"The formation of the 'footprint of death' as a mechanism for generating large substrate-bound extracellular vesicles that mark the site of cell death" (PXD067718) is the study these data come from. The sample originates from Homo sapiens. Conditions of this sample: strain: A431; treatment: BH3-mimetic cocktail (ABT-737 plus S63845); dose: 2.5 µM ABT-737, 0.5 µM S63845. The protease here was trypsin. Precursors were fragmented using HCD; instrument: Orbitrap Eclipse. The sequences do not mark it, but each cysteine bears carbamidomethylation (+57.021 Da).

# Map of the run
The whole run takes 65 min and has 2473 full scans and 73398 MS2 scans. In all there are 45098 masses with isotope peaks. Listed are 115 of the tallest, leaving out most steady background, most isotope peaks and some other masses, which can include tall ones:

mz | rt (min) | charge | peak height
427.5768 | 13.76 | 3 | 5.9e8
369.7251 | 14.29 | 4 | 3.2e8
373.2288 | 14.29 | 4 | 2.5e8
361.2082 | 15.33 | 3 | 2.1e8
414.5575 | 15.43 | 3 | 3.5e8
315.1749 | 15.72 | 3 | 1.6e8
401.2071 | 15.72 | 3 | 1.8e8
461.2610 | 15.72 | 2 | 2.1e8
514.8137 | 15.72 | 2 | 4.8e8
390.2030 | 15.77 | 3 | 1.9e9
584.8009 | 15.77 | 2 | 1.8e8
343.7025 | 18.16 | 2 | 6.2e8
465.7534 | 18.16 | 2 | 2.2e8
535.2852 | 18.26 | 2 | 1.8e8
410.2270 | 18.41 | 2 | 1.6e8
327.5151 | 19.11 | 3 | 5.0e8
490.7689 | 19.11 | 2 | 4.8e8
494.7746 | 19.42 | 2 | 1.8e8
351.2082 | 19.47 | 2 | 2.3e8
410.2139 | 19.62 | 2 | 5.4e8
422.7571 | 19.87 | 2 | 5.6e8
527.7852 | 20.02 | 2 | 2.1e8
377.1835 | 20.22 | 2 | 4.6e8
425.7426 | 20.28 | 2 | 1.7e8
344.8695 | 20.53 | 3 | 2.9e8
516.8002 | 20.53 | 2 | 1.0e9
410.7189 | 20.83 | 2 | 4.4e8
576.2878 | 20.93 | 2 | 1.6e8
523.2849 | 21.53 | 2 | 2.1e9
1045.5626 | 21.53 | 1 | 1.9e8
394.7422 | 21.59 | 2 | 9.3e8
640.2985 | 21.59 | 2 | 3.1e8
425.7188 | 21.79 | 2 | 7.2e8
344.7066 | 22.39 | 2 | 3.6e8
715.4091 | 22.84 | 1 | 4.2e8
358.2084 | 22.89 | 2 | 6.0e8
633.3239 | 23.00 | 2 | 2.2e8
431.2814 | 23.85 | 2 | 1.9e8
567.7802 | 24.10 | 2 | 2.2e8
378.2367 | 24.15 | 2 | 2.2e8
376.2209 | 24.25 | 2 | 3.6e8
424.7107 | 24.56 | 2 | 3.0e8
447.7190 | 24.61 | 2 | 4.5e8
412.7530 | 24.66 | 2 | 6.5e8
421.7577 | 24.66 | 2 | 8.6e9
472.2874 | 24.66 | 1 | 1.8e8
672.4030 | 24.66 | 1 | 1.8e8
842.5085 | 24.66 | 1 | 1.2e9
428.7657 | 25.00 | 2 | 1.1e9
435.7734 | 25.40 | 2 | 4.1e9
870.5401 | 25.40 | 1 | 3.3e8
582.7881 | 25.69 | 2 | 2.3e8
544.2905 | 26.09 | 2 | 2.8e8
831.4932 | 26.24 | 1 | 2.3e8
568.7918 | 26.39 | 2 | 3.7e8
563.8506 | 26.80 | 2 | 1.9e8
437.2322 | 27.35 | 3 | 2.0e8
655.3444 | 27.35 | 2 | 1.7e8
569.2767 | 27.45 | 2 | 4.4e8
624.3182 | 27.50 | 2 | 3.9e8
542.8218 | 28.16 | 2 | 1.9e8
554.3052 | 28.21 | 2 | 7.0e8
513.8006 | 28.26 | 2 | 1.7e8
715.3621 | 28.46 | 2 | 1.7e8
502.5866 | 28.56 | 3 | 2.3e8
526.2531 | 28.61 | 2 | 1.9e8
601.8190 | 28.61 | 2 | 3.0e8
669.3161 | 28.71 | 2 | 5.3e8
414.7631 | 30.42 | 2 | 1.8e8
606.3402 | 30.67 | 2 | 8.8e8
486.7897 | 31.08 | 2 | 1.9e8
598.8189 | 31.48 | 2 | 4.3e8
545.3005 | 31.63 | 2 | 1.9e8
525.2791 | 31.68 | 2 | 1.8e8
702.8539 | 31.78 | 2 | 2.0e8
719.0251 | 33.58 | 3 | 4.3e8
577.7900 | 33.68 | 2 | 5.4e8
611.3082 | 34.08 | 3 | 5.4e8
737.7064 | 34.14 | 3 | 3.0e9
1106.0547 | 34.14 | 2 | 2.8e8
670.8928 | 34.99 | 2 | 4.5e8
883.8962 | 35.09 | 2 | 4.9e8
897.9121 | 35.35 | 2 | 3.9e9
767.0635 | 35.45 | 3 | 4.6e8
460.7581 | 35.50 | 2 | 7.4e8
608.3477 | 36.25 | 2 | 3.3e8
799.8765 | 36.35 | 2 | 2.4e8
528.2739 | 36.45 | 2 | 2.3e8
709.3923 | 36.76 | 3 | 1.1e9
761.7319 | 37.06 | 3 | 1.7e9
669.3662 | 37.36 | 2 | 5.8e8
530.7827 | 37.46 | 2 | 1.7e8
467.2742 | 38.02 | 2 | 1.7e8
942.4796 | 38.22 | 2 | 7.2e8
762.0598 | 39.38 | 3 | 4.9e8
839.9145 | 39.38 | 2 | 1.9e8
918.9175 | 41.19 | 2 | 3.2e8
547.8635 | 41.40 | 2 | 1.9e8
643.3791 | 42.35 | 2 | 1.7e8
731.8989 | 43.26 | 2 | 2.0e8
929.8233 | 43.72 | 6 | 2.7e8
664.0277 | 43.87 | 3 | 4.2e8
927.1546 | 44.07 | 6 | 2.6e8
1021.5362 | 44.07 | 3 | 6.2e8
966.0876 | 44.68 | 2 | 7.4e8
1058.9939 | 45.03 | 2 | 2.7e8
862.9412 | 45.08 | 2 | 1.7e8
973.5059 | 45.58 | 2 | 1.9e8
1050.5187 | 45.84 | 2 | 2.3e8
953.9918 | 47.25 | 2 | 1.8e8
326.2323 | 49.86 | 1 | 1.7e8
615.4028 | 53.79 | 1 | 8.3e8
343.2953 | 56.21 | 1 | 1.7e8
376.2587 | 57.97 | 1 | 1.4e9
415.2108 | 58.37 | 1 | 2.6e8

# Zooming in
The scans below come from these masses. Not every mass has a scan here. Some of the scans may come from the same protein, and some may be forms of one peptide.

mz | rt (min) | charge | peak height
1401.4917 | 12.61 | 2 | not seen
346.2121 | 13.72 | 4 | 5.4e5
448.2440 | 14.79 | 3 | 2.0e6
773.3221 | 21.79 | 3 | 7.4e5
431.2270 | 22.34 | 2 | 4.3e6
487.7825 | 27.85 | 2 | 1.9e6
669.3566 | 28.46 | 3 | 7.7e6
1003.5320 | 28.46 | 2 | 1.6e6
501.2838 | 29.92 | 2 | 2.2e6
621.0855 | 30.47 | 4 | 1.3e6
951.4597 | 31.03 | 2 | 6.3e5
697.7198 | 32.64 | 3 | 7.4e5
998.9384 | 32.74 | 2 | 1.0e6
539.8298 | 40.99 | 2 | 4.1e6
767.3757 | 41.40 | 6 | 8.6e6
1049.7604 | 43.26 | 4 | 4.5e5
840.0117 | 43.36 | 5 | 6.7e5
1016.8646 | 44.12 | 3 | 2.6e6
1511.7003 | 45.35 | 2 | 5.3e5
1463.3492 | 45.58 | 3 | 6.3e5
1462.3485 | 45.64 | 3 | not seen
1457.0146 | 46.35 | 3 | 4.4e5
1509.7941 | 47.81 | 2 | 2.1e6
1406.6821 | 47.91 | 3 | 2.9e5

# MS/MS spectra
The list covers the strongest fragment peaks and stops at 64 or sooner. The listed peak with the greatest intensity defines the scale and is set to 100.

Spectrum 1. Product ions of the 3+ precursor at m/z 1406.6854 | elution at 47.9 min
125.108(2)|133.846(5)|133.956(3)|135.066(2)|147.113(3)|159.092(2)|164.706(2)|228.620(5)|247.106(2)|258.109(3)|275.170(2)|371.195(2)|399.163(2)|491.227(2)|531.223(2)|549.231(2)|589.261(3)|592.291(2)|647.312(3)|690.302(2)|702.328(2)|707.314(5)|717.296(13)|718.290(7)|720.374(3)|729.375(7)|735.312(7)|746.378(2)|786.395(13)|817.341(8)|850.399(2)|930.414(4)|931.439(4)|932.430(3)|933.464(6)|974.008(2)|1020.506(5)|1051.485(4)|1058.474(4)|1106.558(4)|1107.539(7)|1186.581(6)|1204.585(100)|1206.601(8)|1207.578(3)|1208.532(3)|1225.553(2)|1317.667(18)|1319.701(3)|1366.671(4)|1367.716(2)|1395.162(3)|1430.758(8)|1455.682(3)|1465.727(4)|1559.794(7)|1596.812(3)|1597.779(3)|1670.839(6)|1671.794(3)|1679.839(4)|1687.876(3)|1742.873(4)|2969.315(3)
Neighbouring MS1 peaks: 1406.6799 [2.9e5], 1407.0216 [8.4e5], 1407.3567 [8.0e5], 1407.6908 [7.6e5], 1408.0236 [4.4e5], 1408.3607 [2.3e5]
Call: EFGTNWPVYMTKPDGTYIVMTVQELLPSSFGPEDLQK
Certainty: 0.90
Protein: Cytidine deaminase (CDA, P32320)
Ions assigned:
  147.113 y1
  159.092 imm(W)
  258.109 int. QE
  275.170 y2
  371.195 int. QEL
  531.223 b5-H2O
  549.231 b5
  707.314 a6
  717.296 b6-H2O
  718.290 b6-NH3
  720.374 int. PVYMTK
  729.375 y6
  735.312 b6
  786.395 y7
  931.439 b8
  933.464 y8
  1020.506 y9
  1107.539 y10
  1186.581 y11-H2O
  1204.585 y11
  1207.578 b21-H2O^2+
  1208.532 b10-NH3
  1225.553 b10
  1317.667 y12
  1430.758 y13
  1559.794 y14
  1670.839 y15-NH3
  1687.876 y15

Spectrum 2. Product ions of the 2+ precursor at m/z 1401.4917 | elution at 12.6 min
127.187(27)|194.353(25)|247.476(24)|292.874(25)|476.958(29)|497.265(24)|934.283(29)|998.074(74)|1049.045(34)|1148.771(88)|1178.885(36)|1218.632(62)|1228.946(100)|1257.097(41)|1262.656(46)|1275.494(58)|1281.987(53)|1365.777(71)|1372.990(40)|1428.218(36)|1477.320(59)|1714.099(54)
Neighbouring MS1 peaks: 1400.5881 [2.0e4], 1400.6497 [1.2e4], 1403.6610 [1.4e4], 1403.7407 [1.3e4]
Call: no peptide assigned

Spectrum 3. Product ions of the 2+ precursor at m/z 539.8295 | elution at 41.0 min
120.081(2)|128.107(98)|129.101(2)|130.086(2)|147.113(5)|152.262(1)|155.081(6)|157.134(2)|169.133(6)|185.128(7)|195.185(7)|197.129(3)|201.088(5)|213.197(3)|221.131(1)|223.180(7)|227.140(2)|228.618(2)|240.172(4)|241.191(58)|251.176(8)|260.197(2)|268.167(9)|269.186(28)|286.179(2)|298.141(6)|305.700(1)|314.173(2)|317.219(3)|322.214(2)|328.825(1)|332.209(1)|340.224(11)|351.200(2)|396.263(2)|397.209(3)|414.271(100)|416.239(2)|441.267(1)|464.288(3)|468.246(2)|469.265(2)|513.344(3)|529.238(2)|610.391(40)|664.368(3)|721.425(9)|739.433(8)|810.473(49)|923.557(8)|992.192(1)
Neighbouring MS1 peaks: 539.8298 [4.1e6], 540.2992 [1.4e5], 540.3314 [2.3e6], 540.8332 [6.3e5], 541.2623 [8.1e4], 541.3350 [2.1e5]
Call: (ac)-LLAEPVPGIK
Certainty: 0.85
Protein: Ubiquitin-conjugating enzyme E2 N (UBE2N, P61088) (or a close relative)
Ions assigned:
  128.107 a1
  129.101 y1-H2O
  130.086 y1-NH3
  147.113 y1
  155.081 int. PG
  157.134 int. LA-CO
  169.133 int. PV-CO
  185.128 int. LA
  197.129 int. PV
  201.088 int. AE
  241.191 a2
  251.176 b2-H2O
  260.197 y2
  268.167 int. PGI
  269.186 b2
  298.141 int. AEP
  305.700 y6^2+
  314.173 int. LAE
  317.219 y3
  322.214 b3-H2O
  340.224 b3
  351.200 int. PVPG
  396.263 y4-H2O
  397.209 int. AEPV
  414.271 y4
  464.288 int. PVPGI
  469.265 b4
  513.344 y5
  610.391 y6
  721.425 y7-H2O
  739.433 y7
  810.473 y8
  923.557 y9

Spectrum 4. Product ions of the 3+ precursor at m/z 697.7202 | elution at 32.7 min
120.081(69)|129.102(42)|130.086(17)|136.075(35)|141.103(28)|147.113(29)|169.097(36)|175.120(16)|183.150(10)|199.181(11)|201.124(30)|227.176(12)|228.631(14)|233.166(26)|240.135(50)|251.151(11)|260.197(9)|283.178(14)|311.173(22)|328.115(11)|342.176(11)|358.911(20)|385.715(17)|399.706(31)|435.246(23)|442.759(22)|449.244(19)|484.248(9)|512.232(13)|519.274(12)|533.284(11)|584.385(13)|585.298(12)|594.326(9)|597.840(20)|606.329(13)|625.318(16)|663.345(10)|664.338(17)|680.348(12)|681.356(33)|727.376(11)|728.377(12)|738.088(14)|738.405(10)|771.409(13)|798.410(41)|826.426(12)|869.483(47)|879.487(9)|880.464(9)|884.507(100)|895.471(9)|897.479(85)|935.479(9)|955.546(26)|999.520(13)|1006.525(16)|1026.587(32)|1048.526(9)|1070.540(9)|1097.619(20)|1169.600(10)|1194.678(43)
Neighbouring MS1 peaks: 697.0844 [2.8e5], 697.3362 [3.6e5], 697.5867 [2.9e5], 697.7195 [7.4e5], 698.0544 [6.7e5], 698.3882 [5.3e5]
Call: K(ac)REEAAAVPAAAPDDLALLK
Certainty: 0.35
Runners-up: (ac)-KREEAAAVPAAAPDDLALLK [0.30]
Positional isomers that this scan does not fully resolve.
Protein: Protein LYRIC (MTDH, Q86UE4), if the peptide is right
Ions assigned for the leading candidate:
  129.102 y1-H2O
  130.086 y1-NH3
  141.103 int. PA-CO
  147.113 y1
  169.097 int. PA
  199.181 int. LL-CO
  227.176 int. LL
  228.631 b3^2+
  240.135 int. PAA
  260.197 y2
  311.173 int. PAAA
  328.115 int. PDD
  385.715 y7-NH3^2+
  399.706 b7^2+
  442.759 y8^2+
  449.244 b8^2+
  512.232 int. PDDLA
  533.284 b10^2+
  585.298 b4
  597.840 y12^2+
  625.318 int. PDDLAL
  727.376 b6
  798.410 b7
  869.483 a8
  884.507 y8
  897.479 b8
  955.546 y9
  1026.587 y10
  1097.619 y11
  1194.678 y12

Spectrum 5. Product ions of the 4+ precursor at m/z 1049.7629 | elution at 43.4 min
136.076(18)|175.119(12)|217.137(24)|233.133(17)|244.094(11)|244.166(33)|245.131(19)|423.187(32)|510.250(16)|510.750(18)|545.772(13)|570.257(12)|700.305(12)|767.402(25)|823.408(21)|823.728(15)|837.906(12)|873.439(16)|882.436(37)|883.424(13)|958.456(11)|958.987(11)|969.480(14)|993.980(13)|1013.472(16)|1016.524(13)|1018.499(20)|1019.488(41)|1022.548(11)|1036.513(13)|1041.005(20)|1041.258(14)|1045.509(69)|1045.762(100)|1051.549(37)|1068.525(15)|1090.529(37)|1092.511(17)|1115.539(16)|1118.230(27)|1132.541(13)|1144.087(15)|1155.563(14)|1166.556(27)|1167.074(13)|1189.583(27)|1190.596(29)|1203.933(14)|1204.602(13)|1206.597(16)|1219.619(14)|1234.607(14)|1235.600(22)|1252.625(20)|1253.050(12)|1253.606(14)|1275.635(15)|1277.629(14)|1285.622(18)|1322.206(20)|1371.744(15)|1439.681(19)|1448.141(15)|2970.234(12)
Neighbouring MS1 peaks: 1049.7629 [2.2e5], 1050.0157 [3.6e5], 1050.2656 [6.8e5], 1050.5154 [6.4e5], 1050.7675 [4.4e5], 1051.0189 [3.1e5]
Call: EPVDFEQWIEKDLVHTEGQLQNEEIVAHDGSATYLR
Certainty: 0.90
Protein: Intraflagellar transport protein 25 homolog (IFT25, Q9Y547)
Ions assigned:
  136.076 imm(Y)
  175.119 y1
  423.187 b4-H2O
  510.250 y9^2+
  510.750 y9^2+ isotope
  545.772 y10^2+
  570.257 b5-H2O
  767.402 y7
  823.408 y22^3+
  837.906 y15^2+
  882.436 y8
  1019.488 y9
  1045.509 p-NH3^4+
  1045.762 p-NH3^4+ isotope
  1090.529 y10
  1115.539 y20^2+
  1132.541 b19-NH3^2+
  1189.583 y11
  1190.596 y11 isotope
  1234.607 y22^2+
  1252.625 y32^3+
  1275.635 y23-NH3^2+

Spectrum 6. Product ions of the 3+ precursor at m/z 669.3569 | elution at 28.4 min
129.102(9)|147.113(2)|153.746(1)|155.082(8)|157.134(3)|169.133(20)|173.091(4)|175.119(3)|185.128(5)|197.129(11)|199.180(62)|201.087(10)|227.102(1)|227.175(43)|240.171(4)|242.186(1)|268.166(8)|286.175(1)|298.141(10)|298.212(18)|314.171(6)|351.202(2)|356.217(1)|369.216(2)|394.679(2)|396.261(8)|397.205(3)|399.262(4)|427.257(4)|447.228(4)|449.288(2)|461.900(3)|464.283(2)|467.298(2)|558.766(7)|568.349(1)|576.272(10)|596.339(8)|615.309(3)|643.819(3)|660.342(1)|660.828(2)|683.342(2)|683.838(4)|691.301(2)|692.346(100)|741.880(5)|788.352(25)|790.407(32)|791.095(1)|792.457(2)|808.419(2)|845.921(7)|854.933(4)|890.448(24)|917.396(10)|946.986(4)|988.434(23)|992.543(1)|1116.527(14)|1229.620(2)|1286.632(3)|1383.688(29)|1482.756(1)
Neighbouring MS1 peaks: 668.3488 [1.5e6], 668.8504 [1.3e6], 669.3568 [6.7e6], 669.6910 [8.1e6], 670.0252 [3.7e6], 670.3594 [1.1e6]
Call: LLAEPVPGIKAEPDESNAR
Certainty: 0.99
Protein: Ubiquitin-conjugating enzyme E2 N (UBE2N, P61088) (or a close relative)
Ions assigned:
  155.082 int. PG
  157.134 int. LA-CO
  169.133 int. PV-CO
  173.091 int. AE-CO
  175.119 y1
  185.128 int. LA
  197.129 int. PV
  199.180 a2
  201.087 int. AE
  227.102 int. EP
  227.175 b2
  242.186 int. IK
  268.166 int. PGI
  298.141 int. AEP
  298.212 b3
  314.171 int. LAE
  351.202 int. PVPG
  394.679 y7^2+
  396.261 int. PGIK
  397.205 int. AEPV
  399.262 a4
  427.257 b4
  447.228 y4
  464.283 int. PVPGI
  467.298 int. PGIKA
  558.766 y10^2+
  576.272 y5
  596.339 int. PGIKAE
  615.309 y11^2+
  643.819 y12^2+
  683.342 y13-H2O^2+
  683.838 y13-NH3^2+
  691.301 y6
  692.346 y13^2+
  741.880 y14^2+
  788.352 y7
  790.407 y15^2+
  845.921 y16-H2O^2+
  854.933 y16^2+
  890.448 y17^2+
  917.396 y8
  946.986 y18^2+
  988.434 y9
  1116.527 y10
  1229.620 y11
  1286.632 y12
  1383.688 y13
  1482.756 y14

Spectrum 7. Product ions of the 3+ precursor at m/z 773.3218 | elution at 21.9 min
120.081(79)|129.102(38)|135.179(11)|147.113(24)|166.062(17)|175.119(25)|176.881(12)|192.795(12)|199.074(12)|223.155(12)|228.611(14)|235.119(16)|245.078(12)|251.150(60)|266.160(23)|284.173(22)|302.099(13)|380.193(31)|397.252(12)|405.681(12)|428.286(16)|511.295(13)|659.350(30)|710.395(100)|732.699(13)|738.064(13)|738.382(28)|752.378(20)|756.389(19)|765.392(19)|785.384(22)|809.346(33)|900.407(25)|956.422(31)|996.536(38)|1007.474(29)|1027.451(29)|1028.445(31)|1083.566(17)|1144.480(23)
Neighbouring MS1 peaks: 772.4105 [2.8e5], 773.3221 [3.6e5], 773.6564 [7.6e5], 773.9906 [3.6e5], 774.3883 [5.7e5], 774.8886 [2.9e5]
Call: LHEAGGEDFAM(ox)DEDGDESIHK
Certainty: 0.99
Protein: RNA-binding protein 8A (RBM8A, Q9Y5S9)
Ions assigned:
  120.081 imm(F)
  129.102 y1-H2O
  147.113 y1
  223.155 a2
  251.150 b2
  266.160 y2-H2O
  284.173 y2
  302.099 int. GED
  380.193 b3
  397.252 y3
  785.384 y7
  809.346 b8
  900.407 y8
  956.422 b9
  1027.451 b10
  1028.445 b10 isotope
  1144.480 y10

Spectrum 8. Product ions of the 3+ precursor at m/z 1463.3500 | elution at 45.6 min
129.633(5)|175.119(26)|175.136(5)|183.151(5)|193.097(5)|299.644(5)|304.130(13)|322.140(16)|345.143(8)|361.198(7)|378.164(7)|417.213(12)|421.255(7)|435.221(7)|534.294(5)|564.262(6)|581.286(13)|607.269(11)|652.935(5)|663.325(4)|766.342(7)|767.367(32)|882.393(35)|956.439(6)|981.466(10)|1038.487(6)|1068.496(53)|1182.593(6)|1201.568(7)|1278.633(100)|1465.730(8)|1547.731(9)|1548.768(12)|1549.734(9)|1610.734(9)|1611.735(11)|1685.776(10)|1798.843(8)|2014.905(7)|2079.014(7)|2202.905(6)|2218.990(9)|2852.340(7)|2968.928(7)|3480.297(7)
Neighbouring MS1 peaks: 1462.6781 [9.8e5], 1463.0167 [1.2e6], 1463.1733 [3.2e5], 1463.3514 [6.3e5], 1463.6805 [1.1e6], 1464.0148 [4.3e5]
Call: GYTLVEYETYKEAQAAMEGLNGQDLM(ox)GQPISVDWCFVR selected as M+3
Certainty: 0.75
Runners-up: GYTLVEYETYKEAQAAMEGLN(deam)GQDLM(ox)GQPISVDWCFVR selected as M+2 [0.05]; GYTLVEYETYKEAQAAM(ox)EGLNGQDLMGQPISVDWCFVR selected as M+3 [0.05]
Protein: RNA-binding protein 8A (RBM8A, Q9Y5S9)
Ions assigned for the leading candidate:
  175.119 y1
  193.097 a2
  304.130 b3-H2O
  322.140 b3
  417.213 b4-H2O
  421.255 y3
  435.221 b4
  534.294 b5
  564.262 y4-NH3
  581.286 y4
  767.367 y5
  882.393 y6
  981.466 y7
  1038.487 b9-H2O
  1068.496 y8
  1278.633 y10
  1547.731 b13
  1610.734 y13
  1611.735 y13 isotope

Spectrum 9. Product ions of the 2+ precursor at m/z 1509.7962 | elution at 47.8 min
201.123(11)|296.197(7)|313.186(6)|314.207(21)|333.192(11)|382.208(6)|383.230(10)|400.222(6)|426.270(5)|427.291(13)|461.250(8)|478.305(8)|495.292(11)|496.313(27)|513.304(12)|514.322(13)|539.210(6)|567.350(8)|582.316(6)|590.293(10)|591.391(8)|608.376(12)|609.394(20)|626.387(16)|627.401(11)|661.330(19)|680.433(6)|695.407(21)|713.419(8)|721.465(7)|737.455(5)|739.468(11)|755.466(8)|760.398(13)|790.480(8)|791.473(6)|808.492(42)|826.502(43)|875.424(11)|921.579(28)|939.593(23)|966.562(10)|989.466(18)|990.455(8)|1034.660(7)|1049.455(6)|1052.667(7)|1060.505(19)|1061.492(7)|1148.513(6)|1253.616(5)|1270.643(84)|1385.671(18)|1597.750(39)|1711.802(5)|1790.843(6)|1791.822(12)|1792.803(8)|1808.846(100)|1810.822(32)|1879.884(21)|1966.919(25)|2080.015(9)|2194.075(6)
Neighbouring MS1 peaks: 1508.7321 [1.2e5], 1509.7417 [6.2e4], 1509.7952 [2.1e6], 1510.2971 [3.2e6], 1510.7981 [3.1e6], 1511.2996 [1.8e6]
Call: TVLLSIQALLSAPNPDDPLANDVAEQWK
Certainty: 0.99
Protein: Ubiquitin-conjugating enzyme E2 N (UBE2N, P61088)
Ions assigned:
  201.123 b2
  296.197 b3-H2O
  313.186 int. IQA
  314.207 b3
  333.192 y2
  400.222 int. SIQA
  426.270 int. IQAL
  427.291 b4
  461.250 y3
  496.313 b5-H2O
  514.322 b5
  539.210 int. PNPDD
  590.293 y4
  609.394 b6-H2O
  661.330 y5
  737.455 b7-H2O
  755.466 b7
  760.398 y6
  808.492 b8-H2O
  826.502 b8
  875.424 y7
  921.579 b9-H2O
  939.593 b9
  989.466 y8
  1034.660 b10-H2O
  1052.667 b10
  1060.505 y9
  1253.616 y11-NH3
  1270.643 y11
  1385.671 y12
  1597.750 y14
  1711.802 y15
  1790.843 y16-H2O
  1791.822 y16-NH3
  1808.846 y16
  1879.884 y17
  1966.919 y18
  2080.015 y19

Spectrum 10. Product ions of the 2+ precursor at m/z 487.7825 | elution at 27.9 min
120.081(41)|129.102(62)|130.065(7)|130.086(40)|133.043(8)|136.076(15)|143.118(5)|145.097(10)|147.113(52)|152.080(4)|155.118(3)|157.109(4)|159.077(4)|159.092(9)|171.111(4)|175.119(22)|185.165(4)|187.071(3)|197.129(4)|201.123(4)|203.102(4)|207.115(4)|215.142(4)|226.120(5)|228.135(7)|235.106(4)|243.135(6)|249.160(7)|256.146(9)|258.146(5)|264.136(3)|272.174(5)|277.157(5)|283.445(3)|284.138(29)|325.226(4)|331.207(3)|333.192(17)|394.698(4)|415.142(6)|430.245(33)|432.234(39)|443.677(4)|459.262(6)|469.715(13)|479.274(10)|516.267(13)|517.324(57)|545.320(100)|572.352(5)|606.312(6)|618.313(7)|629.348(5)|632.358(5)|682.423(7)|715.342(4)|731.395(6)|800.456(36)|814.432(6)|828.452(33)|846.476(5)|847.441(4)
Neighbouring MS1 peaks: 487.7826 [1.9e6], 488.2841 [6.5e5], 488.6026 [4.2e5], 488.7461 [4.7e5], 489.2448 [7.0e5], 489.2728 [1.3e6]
Call: RFQIPWK
Certainty: 0.80
Protein: Interferon regulatory factor 6 (IRF6, O14896), if the peptide is right
Ions assigned:
  120.081 imm(F)
  129.102 y1-H2O
  130.086 y1-NH3
  147.113 y1
  159.092 imm(W)
  256.146 int. PW-CO
  284.138 int. PW
  333.192 y2
  430.245 y3
  432.234 b3
  479.274 p-NH3^2+
  517.324 a4
  545.320 b4
  800.456 a6
  828.452 b6

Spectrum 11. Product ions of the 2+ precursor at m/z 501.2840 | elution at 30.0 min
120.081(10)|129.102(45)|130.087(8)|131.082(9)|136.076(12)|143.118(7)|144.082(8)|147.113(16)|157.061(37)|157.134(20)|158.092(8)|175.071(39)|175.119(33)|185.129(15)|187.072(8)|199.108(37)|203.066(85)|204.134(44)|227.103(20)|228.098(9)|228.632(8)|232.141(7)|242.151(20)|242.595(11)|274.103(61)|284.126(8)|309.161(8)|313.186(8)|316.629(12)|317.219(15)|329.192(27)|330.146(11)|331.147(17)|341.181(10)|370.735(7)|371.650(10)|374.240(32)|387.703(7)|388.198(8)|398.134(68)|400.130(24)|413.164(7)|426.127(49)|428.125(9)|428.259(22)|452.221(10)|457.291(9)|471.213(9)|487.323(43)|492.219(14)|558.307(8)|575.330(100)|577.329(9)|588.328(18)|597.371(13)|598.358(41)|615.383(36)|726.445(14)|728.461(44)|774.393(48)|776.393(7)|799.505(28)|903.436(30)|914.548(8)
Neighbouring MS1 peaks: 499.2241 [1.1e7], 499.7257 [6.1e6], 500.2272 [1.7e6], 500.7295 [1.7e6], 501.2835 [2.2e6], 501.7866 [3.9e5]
Call: SDALQLGLGK
Certainty: 0.99
Protein: Urokinase-type plasminogen activator (PLAU, P00749)
Ions assigned:
  129.102 y1-H2O
  130.087 y1-NH3
  147.113 y1
  175.071 a2
  203.066 b2
  204.134 y2
  274.103 b3
  313.186 int. ALQ
  317.219 y3
  374.240 y4
  487.323 y5
  598.358 y6-NH3
  615.383 y6
  728.461 y7
  799.505 y8

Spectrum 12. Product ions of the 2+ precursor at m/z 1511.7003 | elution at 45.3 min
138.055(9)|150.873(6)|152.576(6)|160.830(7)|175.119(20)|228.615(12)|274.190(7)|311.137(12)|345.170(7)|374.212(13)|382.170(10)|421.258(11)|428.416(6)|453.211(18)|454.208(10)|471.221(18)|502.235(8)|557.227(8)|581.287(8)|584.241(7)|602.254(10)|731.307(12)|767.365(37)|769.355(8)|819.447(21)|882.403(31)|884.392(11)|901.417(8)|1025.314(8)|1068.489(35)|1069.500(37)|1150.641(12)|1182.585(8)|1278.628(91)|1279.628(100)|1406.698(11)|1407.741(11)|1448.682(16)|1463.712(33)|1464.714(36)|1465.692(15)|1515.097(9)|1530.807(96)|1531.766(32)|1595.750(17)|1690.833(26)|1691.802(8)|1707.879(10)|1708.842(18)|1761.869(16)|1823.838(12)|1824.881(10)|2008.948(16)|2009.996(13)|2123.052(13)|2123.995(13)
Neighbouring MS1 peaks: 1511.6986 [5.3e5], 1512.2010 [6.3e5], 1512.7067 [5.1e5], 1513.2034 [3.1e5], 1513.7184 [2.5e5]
Call: EAQAAMEGLNGQDLMGQPISVDWCFVR
Certainty: 0.99
Protein: RNA-binding protein 8A (RBM8A, Q9Y5S9)
Ions assigned:
  175.119 y1
  274.190 y2
  311.137 b3-H2O
  382.170 b4-H2O
  421.258 y3
  453.211 b5-H2O
  471.221 b5
  581.287 y4
  584.241 b6-H2O
  602.254 b6
  731.307 b7
  767.365 y5
  882.403 y6
  884.392 b9-NH3
  901.417 b9
  1068.489 y8
  1069.500 y8 isotope
  1278.628 y10
  1279.628 y10 isotope
  1406.698 y11
  1463.712 y12
  1464.714 y12 isotope
  1690.833 y14-NH3
  1823.838 b18-H2O
  2123.995 b21-NH3

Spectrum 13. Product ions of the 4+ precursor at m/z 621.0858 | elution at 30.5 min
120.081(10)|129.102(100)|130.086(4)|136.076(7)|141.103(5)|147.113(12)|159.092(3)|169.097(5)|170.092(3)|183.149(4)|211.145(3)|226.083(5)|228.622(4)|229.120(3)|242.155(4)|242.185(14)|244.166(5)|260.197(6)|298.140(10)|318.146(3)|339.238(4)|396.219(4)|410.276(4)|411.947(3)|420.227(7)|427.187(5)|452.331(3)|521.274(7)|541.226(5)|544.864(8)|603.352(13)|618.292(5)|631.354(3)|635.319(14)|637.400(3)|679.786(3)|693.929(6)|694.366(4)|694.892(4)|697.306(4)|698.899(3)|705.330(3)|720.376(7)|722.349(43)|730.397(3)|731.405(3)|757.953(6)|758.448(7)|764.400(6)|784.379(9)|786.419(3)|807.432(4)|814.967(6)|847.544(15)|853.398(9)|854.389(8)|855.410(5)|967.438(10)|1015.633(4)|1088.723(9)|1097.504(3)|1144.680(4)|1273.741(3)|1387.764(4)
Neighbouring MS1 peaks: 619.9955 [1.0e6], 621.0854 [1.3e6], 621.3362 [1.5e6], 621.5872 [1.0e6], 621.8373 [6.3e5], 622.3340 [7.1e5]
Call: IKPLKLPQGLPAEENMSNTCLK
Certainty: 0.99
Protein: Large ribosomal subunit protein uL30m (MRPL30, Q8TCC3)
Ions assigned:
  129.102 y1-H2O
  130.086 y1-NH3
  147.113 y1
  242.185 b2
  260.197 y2
  298.140 int. PAE
  339.238 b3
  420.227 y3
  452.331 b4
  521.274 y4
  541.226 int. PAEEN
  544.864 b10^2+
  618.292 y5-NH3
  635.319 y5
  697.306 y12^2+
  705.330 y6-NH3
  722.349 y6
  757.953 b14^2+
  814.967 b15^2+
  853.398 y7
  967.438 y8
  1088.723 b10

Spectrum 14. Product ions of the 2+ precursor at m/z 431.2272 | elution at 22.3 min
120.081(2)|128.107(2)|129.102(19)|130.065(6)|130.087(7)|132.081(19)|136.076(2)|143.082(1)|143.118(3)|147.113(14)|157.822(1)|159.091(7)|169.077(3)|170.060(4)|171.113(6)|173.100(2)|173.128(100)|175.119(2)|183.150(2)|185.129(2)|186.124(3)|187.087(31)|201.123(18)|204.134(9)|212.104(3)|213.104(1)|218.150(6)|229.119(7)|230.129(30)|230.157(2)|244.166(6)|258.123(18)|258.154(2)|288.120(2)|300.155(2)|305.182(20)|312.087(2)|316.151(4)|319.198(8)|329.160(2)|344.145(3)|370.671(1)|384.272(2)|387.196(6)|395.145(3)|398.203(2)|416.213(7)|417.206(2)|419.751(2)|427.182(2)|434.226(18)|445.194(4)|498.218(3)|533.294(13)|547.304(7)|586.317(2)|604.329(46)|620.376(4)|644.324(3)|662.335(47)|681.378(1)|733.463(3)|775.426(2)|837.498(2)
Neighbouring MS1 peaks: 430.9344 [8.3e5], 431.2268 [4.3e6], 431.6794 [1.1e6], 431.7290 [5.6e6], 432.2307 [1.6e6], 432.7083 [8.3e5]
Call: AWAVETGK
Certainty: 0.99
Protein: Interferon regulatory factor 6 (IRF6, O14896)
Ions assigned:
  129.102 y1-H2O
  130.087 y1-NH3
  147.113 y1
  159.091 imm(W)
  186.124 y2-H2O
  204.134 y2
  230.129 a2
  258.123 b2
  288.120 int. ETG
  300.155 int. AVE
  305.182 y3
  329.160 b3
  387.196 y7-NH3^2+
  416.213 y4-H2O
  434.226 y4
  533.294 y5
  586.317 y6-H2O
  604.329 y6

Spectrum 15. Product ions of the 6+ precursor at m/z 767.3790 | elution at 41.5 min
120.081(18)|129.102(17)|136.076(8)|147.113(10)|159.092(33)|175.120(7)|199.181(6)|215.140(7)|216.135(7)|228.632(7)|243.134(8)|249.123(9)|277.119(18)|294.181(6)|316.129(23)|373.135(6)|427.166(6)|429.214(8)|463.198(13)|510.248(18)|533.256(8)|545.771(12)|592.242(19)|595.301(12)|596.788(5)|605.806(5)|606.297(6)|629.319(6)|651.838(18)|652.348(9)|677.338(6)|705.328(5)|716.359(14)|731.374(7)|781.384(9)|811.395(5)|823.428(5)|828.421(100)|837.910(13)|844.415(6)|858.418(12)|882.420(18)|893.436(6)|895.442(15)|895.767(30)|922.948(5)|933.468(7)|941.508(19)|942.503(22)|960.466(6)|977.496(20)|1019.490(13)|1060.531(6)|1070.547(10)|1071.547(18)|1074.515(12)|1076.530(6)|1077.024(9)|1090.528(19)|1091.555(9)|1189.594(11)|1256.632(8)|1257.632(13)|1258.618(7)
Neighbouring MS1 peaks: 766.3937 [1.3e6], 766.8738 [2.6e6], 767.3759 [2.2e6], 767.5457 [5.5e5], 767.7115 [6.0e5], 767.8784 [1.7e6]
Compared with scan 5, this peptide measures about 403.21 Da heavier. Shared peaks include scan 5's y1, y8, y9, y9^2+, y10, y10^2+, y11 and y15^2+.
Call: STSKEPVDFEQWIEKDLVHTEGQLQNEEIVAHDGSATYLR
Certainty: 0.90
Protein: Intraflagellar transport protein 25 homolog (IFT25, Q9Y547)
Ions assigned:
  120.081 imm(F)
  136.076 imm(Y)
  159.092 imm(W)
  175.120 y1
  373.135 int. NEE
  429.214 int. WIE
  510.248 y9^2+
  533.256 b5
  545.771 y10^2+
  595.301 y11^2+
  651.838 y12^2+
  716.359 y13^2+
  837.910 y15^2+
  844.415 b8
  882.420 y8
  893.436 y16-NH3^2+
  895.442 b23^3+
  960.466 b16^2+
  1019.490 y9
  1090.528 y10
  1189.594 y11
Apparently also in the isolation window: FEWELPLDEAQR [z=2] - b2 277.119, b3 463.198, b4 592.242, b5 705.328, y7 828.421, y8 941.508, y9 1070.547, y10 1256.632

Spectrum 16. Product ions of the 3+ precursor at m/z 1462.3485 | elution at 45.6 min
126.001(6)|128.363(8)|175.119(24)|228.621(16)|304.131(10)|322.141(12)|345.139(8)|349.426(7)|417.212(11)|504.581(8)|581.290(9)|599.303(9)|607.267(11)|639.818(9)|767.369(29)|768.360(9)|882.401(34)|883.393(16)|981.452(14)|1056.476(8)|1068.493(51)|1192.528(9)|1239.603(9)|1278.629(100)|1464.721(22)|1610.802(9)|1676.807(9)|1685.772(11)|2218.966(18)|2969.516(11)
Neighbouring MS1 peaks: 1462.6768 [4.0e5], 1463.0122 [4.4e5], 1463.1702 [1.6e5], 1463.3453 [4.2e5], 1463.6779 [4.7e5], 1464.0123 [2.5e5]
Call: GYTLVEYETYKEAQAAMEGLNGQDLM(ox)GQPISVDWCFVR
Certainty: 0.35
Runners-up: GYTLVEYETYKEAQAAM(ox)EGLNGQDLMGQPISVDWCFVR [0.20]
Positional isomers that this scan does not fully resolve.
Protein: RNA-binding protein 8A (RBM8A, Q9Y5S9), if the peptide is right
Ions assigned for the leading candidate:
  175.119 y1
  304.131 b3-H2O
  322.141 b3
  417.212 b4-H2O
  581.290 y4
  639.818 y10^2+
  767.369 y5
  882.401 y6
  981.452 y7
  1056.476 b9
  1068.493 y8
  1278.629 y10

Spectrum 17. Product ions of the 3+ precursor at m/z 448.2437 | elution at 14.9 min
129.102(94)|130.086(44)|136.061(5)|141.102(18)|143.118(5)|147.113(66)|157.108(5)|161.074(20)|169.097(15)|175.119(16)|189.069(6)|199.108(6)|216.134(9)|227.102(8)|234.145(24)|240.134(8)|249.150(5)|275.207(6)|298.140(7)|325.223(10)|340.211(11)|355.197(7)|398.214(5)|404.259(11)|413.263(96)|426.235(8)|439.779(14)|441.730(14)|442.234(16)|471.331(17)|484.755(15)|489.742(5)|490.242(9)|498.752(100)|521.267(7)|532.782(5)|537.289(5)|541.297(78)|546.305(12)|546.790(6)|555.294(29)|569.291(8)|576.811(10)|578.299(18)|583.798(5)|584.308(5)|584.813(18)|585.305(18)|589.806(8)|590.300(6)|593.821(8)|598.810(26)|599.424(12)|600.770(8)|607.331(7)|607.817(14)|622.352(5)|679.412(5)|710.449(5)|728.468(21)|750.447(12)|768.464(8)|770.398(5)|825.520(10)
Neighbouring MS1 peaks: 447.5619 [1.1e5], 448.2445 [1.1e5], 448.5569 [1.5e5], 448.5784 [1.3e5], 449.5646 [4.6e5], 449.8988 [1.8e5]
Call: RPSRPSNSNISK
Certainty: 0.99
Protein: Putative ATP-dependent RNA helicase DHX57 (DHX57, Q6P158)
Ions assigned:
  129.102 y1-H2O
  130.086 y1-NH3
  147.113 y1
  216.134 y2-H2O
  234.145 y2
  249.150 b4^2+
  398.214 b7^2+
  441.730 b8^2+
  489.742 b9-H2O^2+
  490.242 b9-NH3^2+
  498.752 b9^2+
  555.294 b10^2+
  584.813 y11-H2O^2+
  589.806 b11-H2O^2+
  590.300 b11-NH3^2+
  598.810 b11^2+

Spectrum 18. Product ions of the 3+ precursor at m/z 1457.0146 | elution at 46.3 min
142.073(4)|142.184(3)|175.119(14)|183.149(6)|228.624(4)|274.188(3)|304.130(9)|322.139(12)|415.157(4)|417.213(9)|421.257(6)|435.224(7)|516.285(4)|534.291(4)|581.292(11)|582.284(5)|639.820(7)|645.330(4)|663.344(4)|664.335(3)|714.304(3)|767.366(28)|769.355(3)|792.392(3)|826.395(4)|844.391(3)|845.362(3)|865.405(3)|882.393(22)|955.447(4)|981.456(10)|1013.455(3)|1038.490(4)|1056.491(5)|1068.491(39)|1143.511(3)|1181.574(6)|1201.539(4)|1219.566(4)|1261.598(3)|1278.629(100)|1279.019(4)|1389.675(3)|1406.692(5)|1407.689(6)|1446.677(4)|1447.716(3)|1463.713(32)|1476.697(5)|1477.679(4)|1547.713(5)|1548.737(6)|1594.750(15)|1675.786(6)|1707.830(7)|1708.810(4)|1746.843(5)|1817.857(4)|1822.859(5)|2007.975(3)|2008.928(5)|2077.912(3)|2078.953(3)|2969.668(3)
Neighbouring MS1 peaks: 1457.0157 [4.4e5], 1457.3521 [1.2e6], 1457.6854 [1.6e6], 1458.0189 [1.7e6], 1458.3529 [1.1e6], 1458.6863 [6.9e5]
Against scan 12, this peptide measures about 1346.64 Da heavier. The peaks in common include scan 12's y3, y4, y5, y6, y8, y10, y11 and y12. Shifted by that mass: that scan's b5 to 1817.857 (b16 here).
Call: GYTLVEYETYKEAQAAMEGLNGQDLMGQPISVDWCFVR
Certainty: 0.99
Protein: RNA-binding protein 8A (RBM8A, Q9Y5S9)
Ions assigned:
  175.119 y1
  274.188 y2
  304.130 b3-H2O
  322.139 b3
  415.157 int. NGQD
  417.213 b4-H2O
  421.257 y3
  435.224 b4
  516.285 b5-H2O
  534.291 b5
  581.292 y4
  582.284 y9-H2O^2+
  639.820 y10^2+
  645.330 b6-H2O
  663.344 b6
  767.366 y5
  826.395 b7
  865.405 b15-NH3^2+
  882.393 y6
  955.447 b8
  981.456 y7
  1038.490 b9-H2O
  1056.491 b9
  1068.491 y8
  1181.574 y9
  1201.539 b10-H2O
  1219.566 b10
  1261.598 y10-NH3
  1278.629 y10
  1389.675 y11-NH3
  1406.692 y11
  1407.689 y11 isotope
  1446.677 y12-NH3
  1463.713 y12
  1476.697 b12
  1547.713 b13
  1594.750 y13
  1675.786 b14
  1707.830 y14
  1746.843 b15
  1817.857 b16
  1822.859 y15

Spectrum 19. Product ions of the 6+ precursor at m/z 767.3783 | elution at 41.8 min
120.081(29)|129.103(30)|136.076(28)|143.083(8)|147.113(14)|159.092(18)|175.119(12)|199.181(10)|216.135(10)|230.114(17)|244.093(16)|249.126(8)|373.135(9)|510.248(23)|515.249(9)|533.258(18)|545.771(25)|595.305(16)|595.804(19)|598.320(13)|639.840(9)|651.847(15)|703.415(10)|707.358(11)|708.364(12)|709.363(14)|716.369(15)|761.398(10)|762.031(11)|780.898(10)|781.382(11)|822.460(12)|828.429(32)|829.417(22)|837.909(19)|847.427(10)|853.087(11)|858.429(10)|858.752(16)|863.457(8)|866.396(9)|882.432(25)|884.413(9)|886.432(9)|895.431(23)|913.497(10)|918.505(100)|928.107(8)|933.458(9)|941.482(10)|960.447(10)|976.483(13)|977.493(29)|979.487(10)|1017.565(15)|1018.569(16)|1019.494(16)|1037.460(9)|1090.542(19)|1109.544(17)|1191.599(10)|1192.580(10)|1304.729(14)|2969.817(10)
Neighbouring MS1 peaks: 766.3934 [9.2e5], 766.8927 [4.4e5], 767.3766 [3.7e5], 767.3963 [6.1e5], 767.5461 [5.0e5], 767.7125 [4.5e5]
The same precursor as scan 15 and at about the same time. The peaks in common include scan 15's y9, y9^2+, y10, y10^2+, y11^2+, y12^2+, y13^2+ and y15^2+.
Call: STSKEPVDFEQWIEKDLVHTEGQLQNEEIVAHDGSATYLR
Certainty: 0.90
Protein: Intraflagellar transport protein 25 homolog (IFT25, Q9Y547)
Ions assigned:
  120.081 imm(F)
  136.076 imm(Y)
  159.092 imm(W)
  175.119 y1
  373.135 int. NEE
  510.248 y9^2+
  515.249 b5-H2O
  533.258 b5
  545.771 y10^2+
  595.305 y11^2+
  595.804 y11^2+ isotope
  651.847 y12^2+
  707.358 y13-H2O^2+
  716.369 y13^2+
  780.898 y14^2+
  837.909 y15^2+
  882.432 y8
  895.431 b23^3+
  960.447 b16^2+
  1019.494 y9
  1090.542 y10

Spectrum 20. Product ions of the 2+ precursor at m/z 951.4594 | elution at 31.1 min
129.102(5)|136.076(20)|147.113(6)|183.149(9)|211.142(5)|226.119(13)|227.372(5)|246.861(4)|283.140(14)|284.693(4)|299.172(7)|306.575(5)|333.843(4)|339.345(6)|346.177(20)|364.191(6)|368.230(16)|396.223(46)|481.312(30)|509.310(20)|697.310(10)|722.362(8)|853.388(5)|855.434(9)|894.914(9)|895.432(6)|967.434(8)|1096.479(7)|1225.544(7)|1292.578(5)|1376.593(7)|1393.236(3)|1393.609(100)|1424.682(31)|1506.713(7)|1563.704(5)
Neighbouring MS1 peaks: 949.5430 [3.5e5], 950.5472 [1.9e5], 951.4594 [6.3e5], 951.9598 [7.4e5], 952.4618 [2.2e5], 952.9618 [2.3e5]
Relative to scan 13, this peptide measures about 579.41 Da lighter. Shared peaks include that scan's y1, y6, y7, y8 and y12^2+. Moved by the same mass: scan 13's b10 to 509.310 (b5 here).
Call: LPQGLPAEENMSNTCLK
Certainty: 0.99
Protein: Large ribosomal subunit protein uL30m (MRPL30, Q8TCC3)
Ions assigned:
  129.102 y1-H2O
  147.113 y1
  183.149 a2
  211.142 b2
  226.119 int. PQ
  283.140 int. PQG
  299.172 int. QGL
  368.230 a4
  396.223 b4
  481.312 a5
  509.310 b5
  697.310 y12^2+
  722.362 y6
  853.388 y7
  894.914 y16^2+
  967.434 y8
  1096.479 y9
  1376.593 y12-NH3
  1393.609 y12
  1506.713 y13
  1563.704 y14

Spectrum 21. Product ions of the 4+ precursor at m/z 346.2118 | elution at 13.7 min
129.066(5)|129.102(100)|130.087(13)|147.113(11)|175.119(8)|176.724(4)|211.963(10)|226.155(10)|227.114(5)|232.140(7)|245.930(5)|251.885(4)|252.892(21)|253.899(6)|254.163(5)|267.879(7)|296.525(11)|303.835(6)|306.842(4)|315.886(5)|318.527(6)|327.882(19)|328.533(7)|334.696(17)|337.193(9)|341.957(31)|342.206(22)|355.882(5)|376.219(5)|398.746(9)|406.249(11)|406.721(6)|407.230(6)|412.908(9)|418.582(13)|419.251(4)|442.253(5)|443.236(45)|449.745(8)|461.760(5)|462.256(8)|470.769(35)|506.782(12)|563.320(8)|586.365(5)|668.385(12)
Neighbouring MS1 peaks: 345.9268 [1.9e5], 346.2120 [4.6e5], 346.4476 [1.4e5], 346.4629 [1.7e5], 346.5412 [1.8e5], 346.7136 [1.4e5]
Call: KKLSEKPKPNGR
Certainty: 0.99
Protein: Protein LYRIC (MTDH, Q86UE4)
Ions assigned:
  129.102 b2^2+
  175.119 y1
  226.155 int. KP
  232.140 y2
  334.696 y6^2+
  341.957 p-NH3^4+
  342.206 p-NH3^4+ isotope
  398.746 y7^2+
  418.582 y11^3+
  443.236 y4
  506.782 y9^2+
  563.320 y10^2+
  668.385 y6

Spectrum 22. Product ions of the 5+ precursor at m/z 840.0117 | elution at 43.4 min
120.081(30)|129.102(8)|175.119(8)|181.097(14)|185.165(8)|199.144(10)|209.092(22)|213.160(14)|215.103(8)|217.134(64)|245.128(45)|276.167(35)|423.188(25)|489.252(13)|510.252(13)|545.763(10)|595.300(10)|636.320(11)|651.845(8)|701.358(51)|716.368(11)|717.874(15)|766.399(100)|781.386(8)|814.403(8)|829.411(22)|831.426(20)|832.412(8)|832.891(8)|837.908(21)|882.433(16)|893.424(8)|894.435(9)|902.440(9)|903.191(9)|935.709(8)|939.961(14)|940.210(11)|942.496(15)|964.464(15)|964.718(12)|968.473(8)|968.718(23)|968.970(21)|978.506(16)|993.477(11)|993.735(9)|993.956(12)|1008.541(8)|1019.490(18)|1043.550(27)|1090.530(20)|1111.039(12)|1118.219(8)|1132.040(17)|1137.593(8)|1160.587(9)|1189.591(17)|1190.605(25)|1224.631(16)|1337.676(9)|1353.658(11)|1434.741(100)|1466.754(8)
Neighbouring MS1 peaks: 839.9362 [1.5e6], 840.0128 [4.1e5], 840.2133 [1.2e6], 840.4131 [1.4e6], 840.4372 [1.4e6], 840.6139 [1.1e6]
The same neutral mass as scan 5, at another charge and at about the same time. The peaks in common include scan 5's y1, y8, y9, y9^2+, y10, y10^2+, y11 and y15^2+.
Call: EPVDFEQWIEKDLVHTEGQLQNEEIVAHDGSATYLR
Certainty: 0.90
Protein: Intraflagellar transport protein 25 homolog (IFT25, Q9Y547)
Ions assigned:
  120.081 imm(F)
  175.119 y1
  209.092 b2-H2O
  423.188 b4-H2O
  510.252 y9^2+
  545.763 y10^2+
  595.300 y11^2+
  651.845 y12^2+
  716.368 y13^2+
  837.908 y15^2+
  882.433 y8
  893.424 y16-NH3^2+
  1019.490 y9
  1090.530 y10
  1132.040 b19-H2O^2+
  1160.587 y30^3+
  1189.591 y11
Apparently also in the isolation window: FPPFFTLQPNVDTR [z=2] - b2 245.128, y2 276.167, b4 489.252, b5 636.320, y6 701.358, y8 942.496, b8 978.506, y9 1043.550, y12 1434.741

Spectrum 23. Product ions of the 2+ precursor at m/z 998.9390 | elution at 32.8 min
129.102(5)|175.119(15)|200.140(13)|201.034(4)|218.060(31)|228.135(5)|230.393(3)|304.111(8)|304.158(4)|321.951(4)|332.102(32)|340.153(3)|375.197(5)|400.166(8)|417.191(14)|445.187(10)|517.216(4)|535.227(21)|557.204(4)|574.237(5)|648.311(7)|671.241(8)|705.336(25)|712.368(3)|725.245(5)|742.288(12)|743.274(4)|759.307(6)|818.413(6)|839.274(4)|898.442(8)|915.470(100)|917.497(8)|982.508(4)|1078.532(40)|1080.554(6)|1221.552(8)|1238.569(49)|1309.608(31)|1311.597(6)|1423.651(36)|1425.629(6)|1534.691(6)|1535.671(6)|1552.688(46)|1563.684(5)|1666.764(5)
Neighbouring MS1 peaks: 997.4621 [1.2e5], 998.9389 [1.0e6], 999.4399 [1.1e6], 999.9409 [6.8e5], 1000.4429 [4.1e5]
Call: GCNIENACYPLGICAER
Certainty: 0.99
Protein: Cytidine deaminase (CDA, P32320)
Ions assigned:
  175.119 y1
  200.140 int. NI-CO
  218.060 b2
  228.135 int. NI
  304.111 a3
  304.158 y2
  332.102 b3
  375.197 y3
  417.191 a4
  445.187 b4
  517.216 y4-H2O
  535.227 y4
  557.204 b5-NH3
  574.237 b5
  648.311 y5
  671.241 b6-NH3
  705.336 y6
  742.288 b7-NH3
  759.307 b7
  818.413 y7
  898.442 y8-NH3
  915.470 y8
  1078.532 y9
  1221.552 y10-NH3
  1238.569 y10
  1309.608 y11
  1423.651 y12
  1534.691 y13-H2O
  1535.671 y13-NH3
  1552.688 y13

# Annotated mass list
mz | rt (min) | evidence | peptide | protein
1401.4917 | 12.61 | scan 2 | no label | -
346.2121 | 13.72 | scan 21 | KKLSEKPKPNGR | MTDH
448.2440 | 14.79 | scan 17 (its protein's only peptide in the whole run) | RPSRPSNSNISK | DHX57 (rests on one peptide)
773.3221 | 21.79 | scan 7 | LHEAGGEDFAM(ox)DEDGDESIHK | RBM8A
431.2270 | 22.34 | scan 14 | AWAVETGK | IRF6
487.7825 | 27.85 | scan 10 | RFQIPWK (uncertain) | IRF6, if the peptide is right
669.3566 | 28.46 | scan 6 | LLAEPVPGIKAEPDESNAR | UBE2N (or a close relative)
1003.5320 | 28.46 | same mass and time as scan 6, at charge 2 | LLAEPVPGIKAEPDESNAR | UBE2N (or a close relative)
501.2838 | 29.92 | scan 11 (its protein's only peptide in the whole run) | SDALQLGLGK | PLAU (rests on one peptide)
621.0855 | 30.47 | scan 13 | IKPLKLPQGLPAEENMSNTCLK | MRPL30
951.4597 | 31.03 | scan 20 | LPQGLPAEENMSNTCLK | MRPL30
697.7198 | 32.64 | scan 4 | K(ac)REEAAAVPAAAPDDLALLK (only a guess) | MTDH, if the peptide is right
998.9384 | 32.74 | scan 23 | GCNIENACYPLGICAER | CDA
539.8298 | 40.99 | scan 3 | (ac)-LLAEPVPGIK | UBE2N (or a close relative)
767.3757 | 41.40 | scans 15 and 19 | STSKEPVDFEQWIEKDLVHTEGQLQNEEIVAHDGSATYLR | IFT25
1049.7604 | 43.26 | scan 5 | EPVDFEQWIEKDLVHTEGQLQNEEIVAHDGSATYLR | IFT25
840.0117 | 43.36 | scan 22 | EPVDFEQWIEKDLVHTEGQLQNEEIVAHDGSATYLR | IFT25
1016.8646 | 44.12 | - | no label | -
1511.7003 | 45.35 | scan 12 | EAQAAMEGLNGQDLMGQPISVDWCFVR | RBM8A
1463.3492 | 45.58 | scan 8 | GYTLVEYETYKEAQAAMEGLNGQDLM(ox)GQPISVDWCFVR selected as M+3 (modification uncertain) | RBM8A
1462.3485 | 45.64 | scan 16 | GYTLVEYETYKEAQAAMEGLNGQDLM(ox)GQPISVDWCFVR (only a guess) | RBM8A, if the peptide is right
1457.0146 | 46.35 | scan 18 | GYTLVEYETYKEAQAAMEGLNGQDLMGQPISVDWCFVR | RBM8A
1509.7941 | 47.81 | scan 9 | TVLLSIQALLSAPNPDDPLANDVAEQWK | UBE2N
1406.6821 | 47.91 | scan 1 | EFGTNWPVYMTKPDGTYIVMTVQELLPSSFGPEDLQK | CDA

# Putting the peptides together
- Scans 1 and 23: 2 peptides of Cytidine deaminase (CDA, P32320). These scans cover residues 52-68 and 108-144 of its 146 residues.
- Scans 3, 6 and 9: 3 peptides of Ubiquitin-conjugating enzyme E2 N (UBE2N, P61088). These scans cover residues 15-33 and 103-130 of its 152 residues. 2 of the peptides could also come from a close relative.
- Scans 5, 15, 19 and 22: 2 peptides of Intraflagellar transport protein 25 homolog (IFT25, Q9Y547). These scans cover residues 77-116 of its 144 residues.
- Scans 7, 8, 12 and 18: 3 peptides of RNA-binding protein 8A (RBM8A, Q9Y5S9). These scans cover residues 7-27 and 115-152 of its 174 residues. Scan 16 may belong here too.
- Scans 13 and 20: 2 peptides of Large ribosomal subunit protein uL30m (MRPL30, Q8TCC3). These scans cover residues 119-140 of its 161 residues.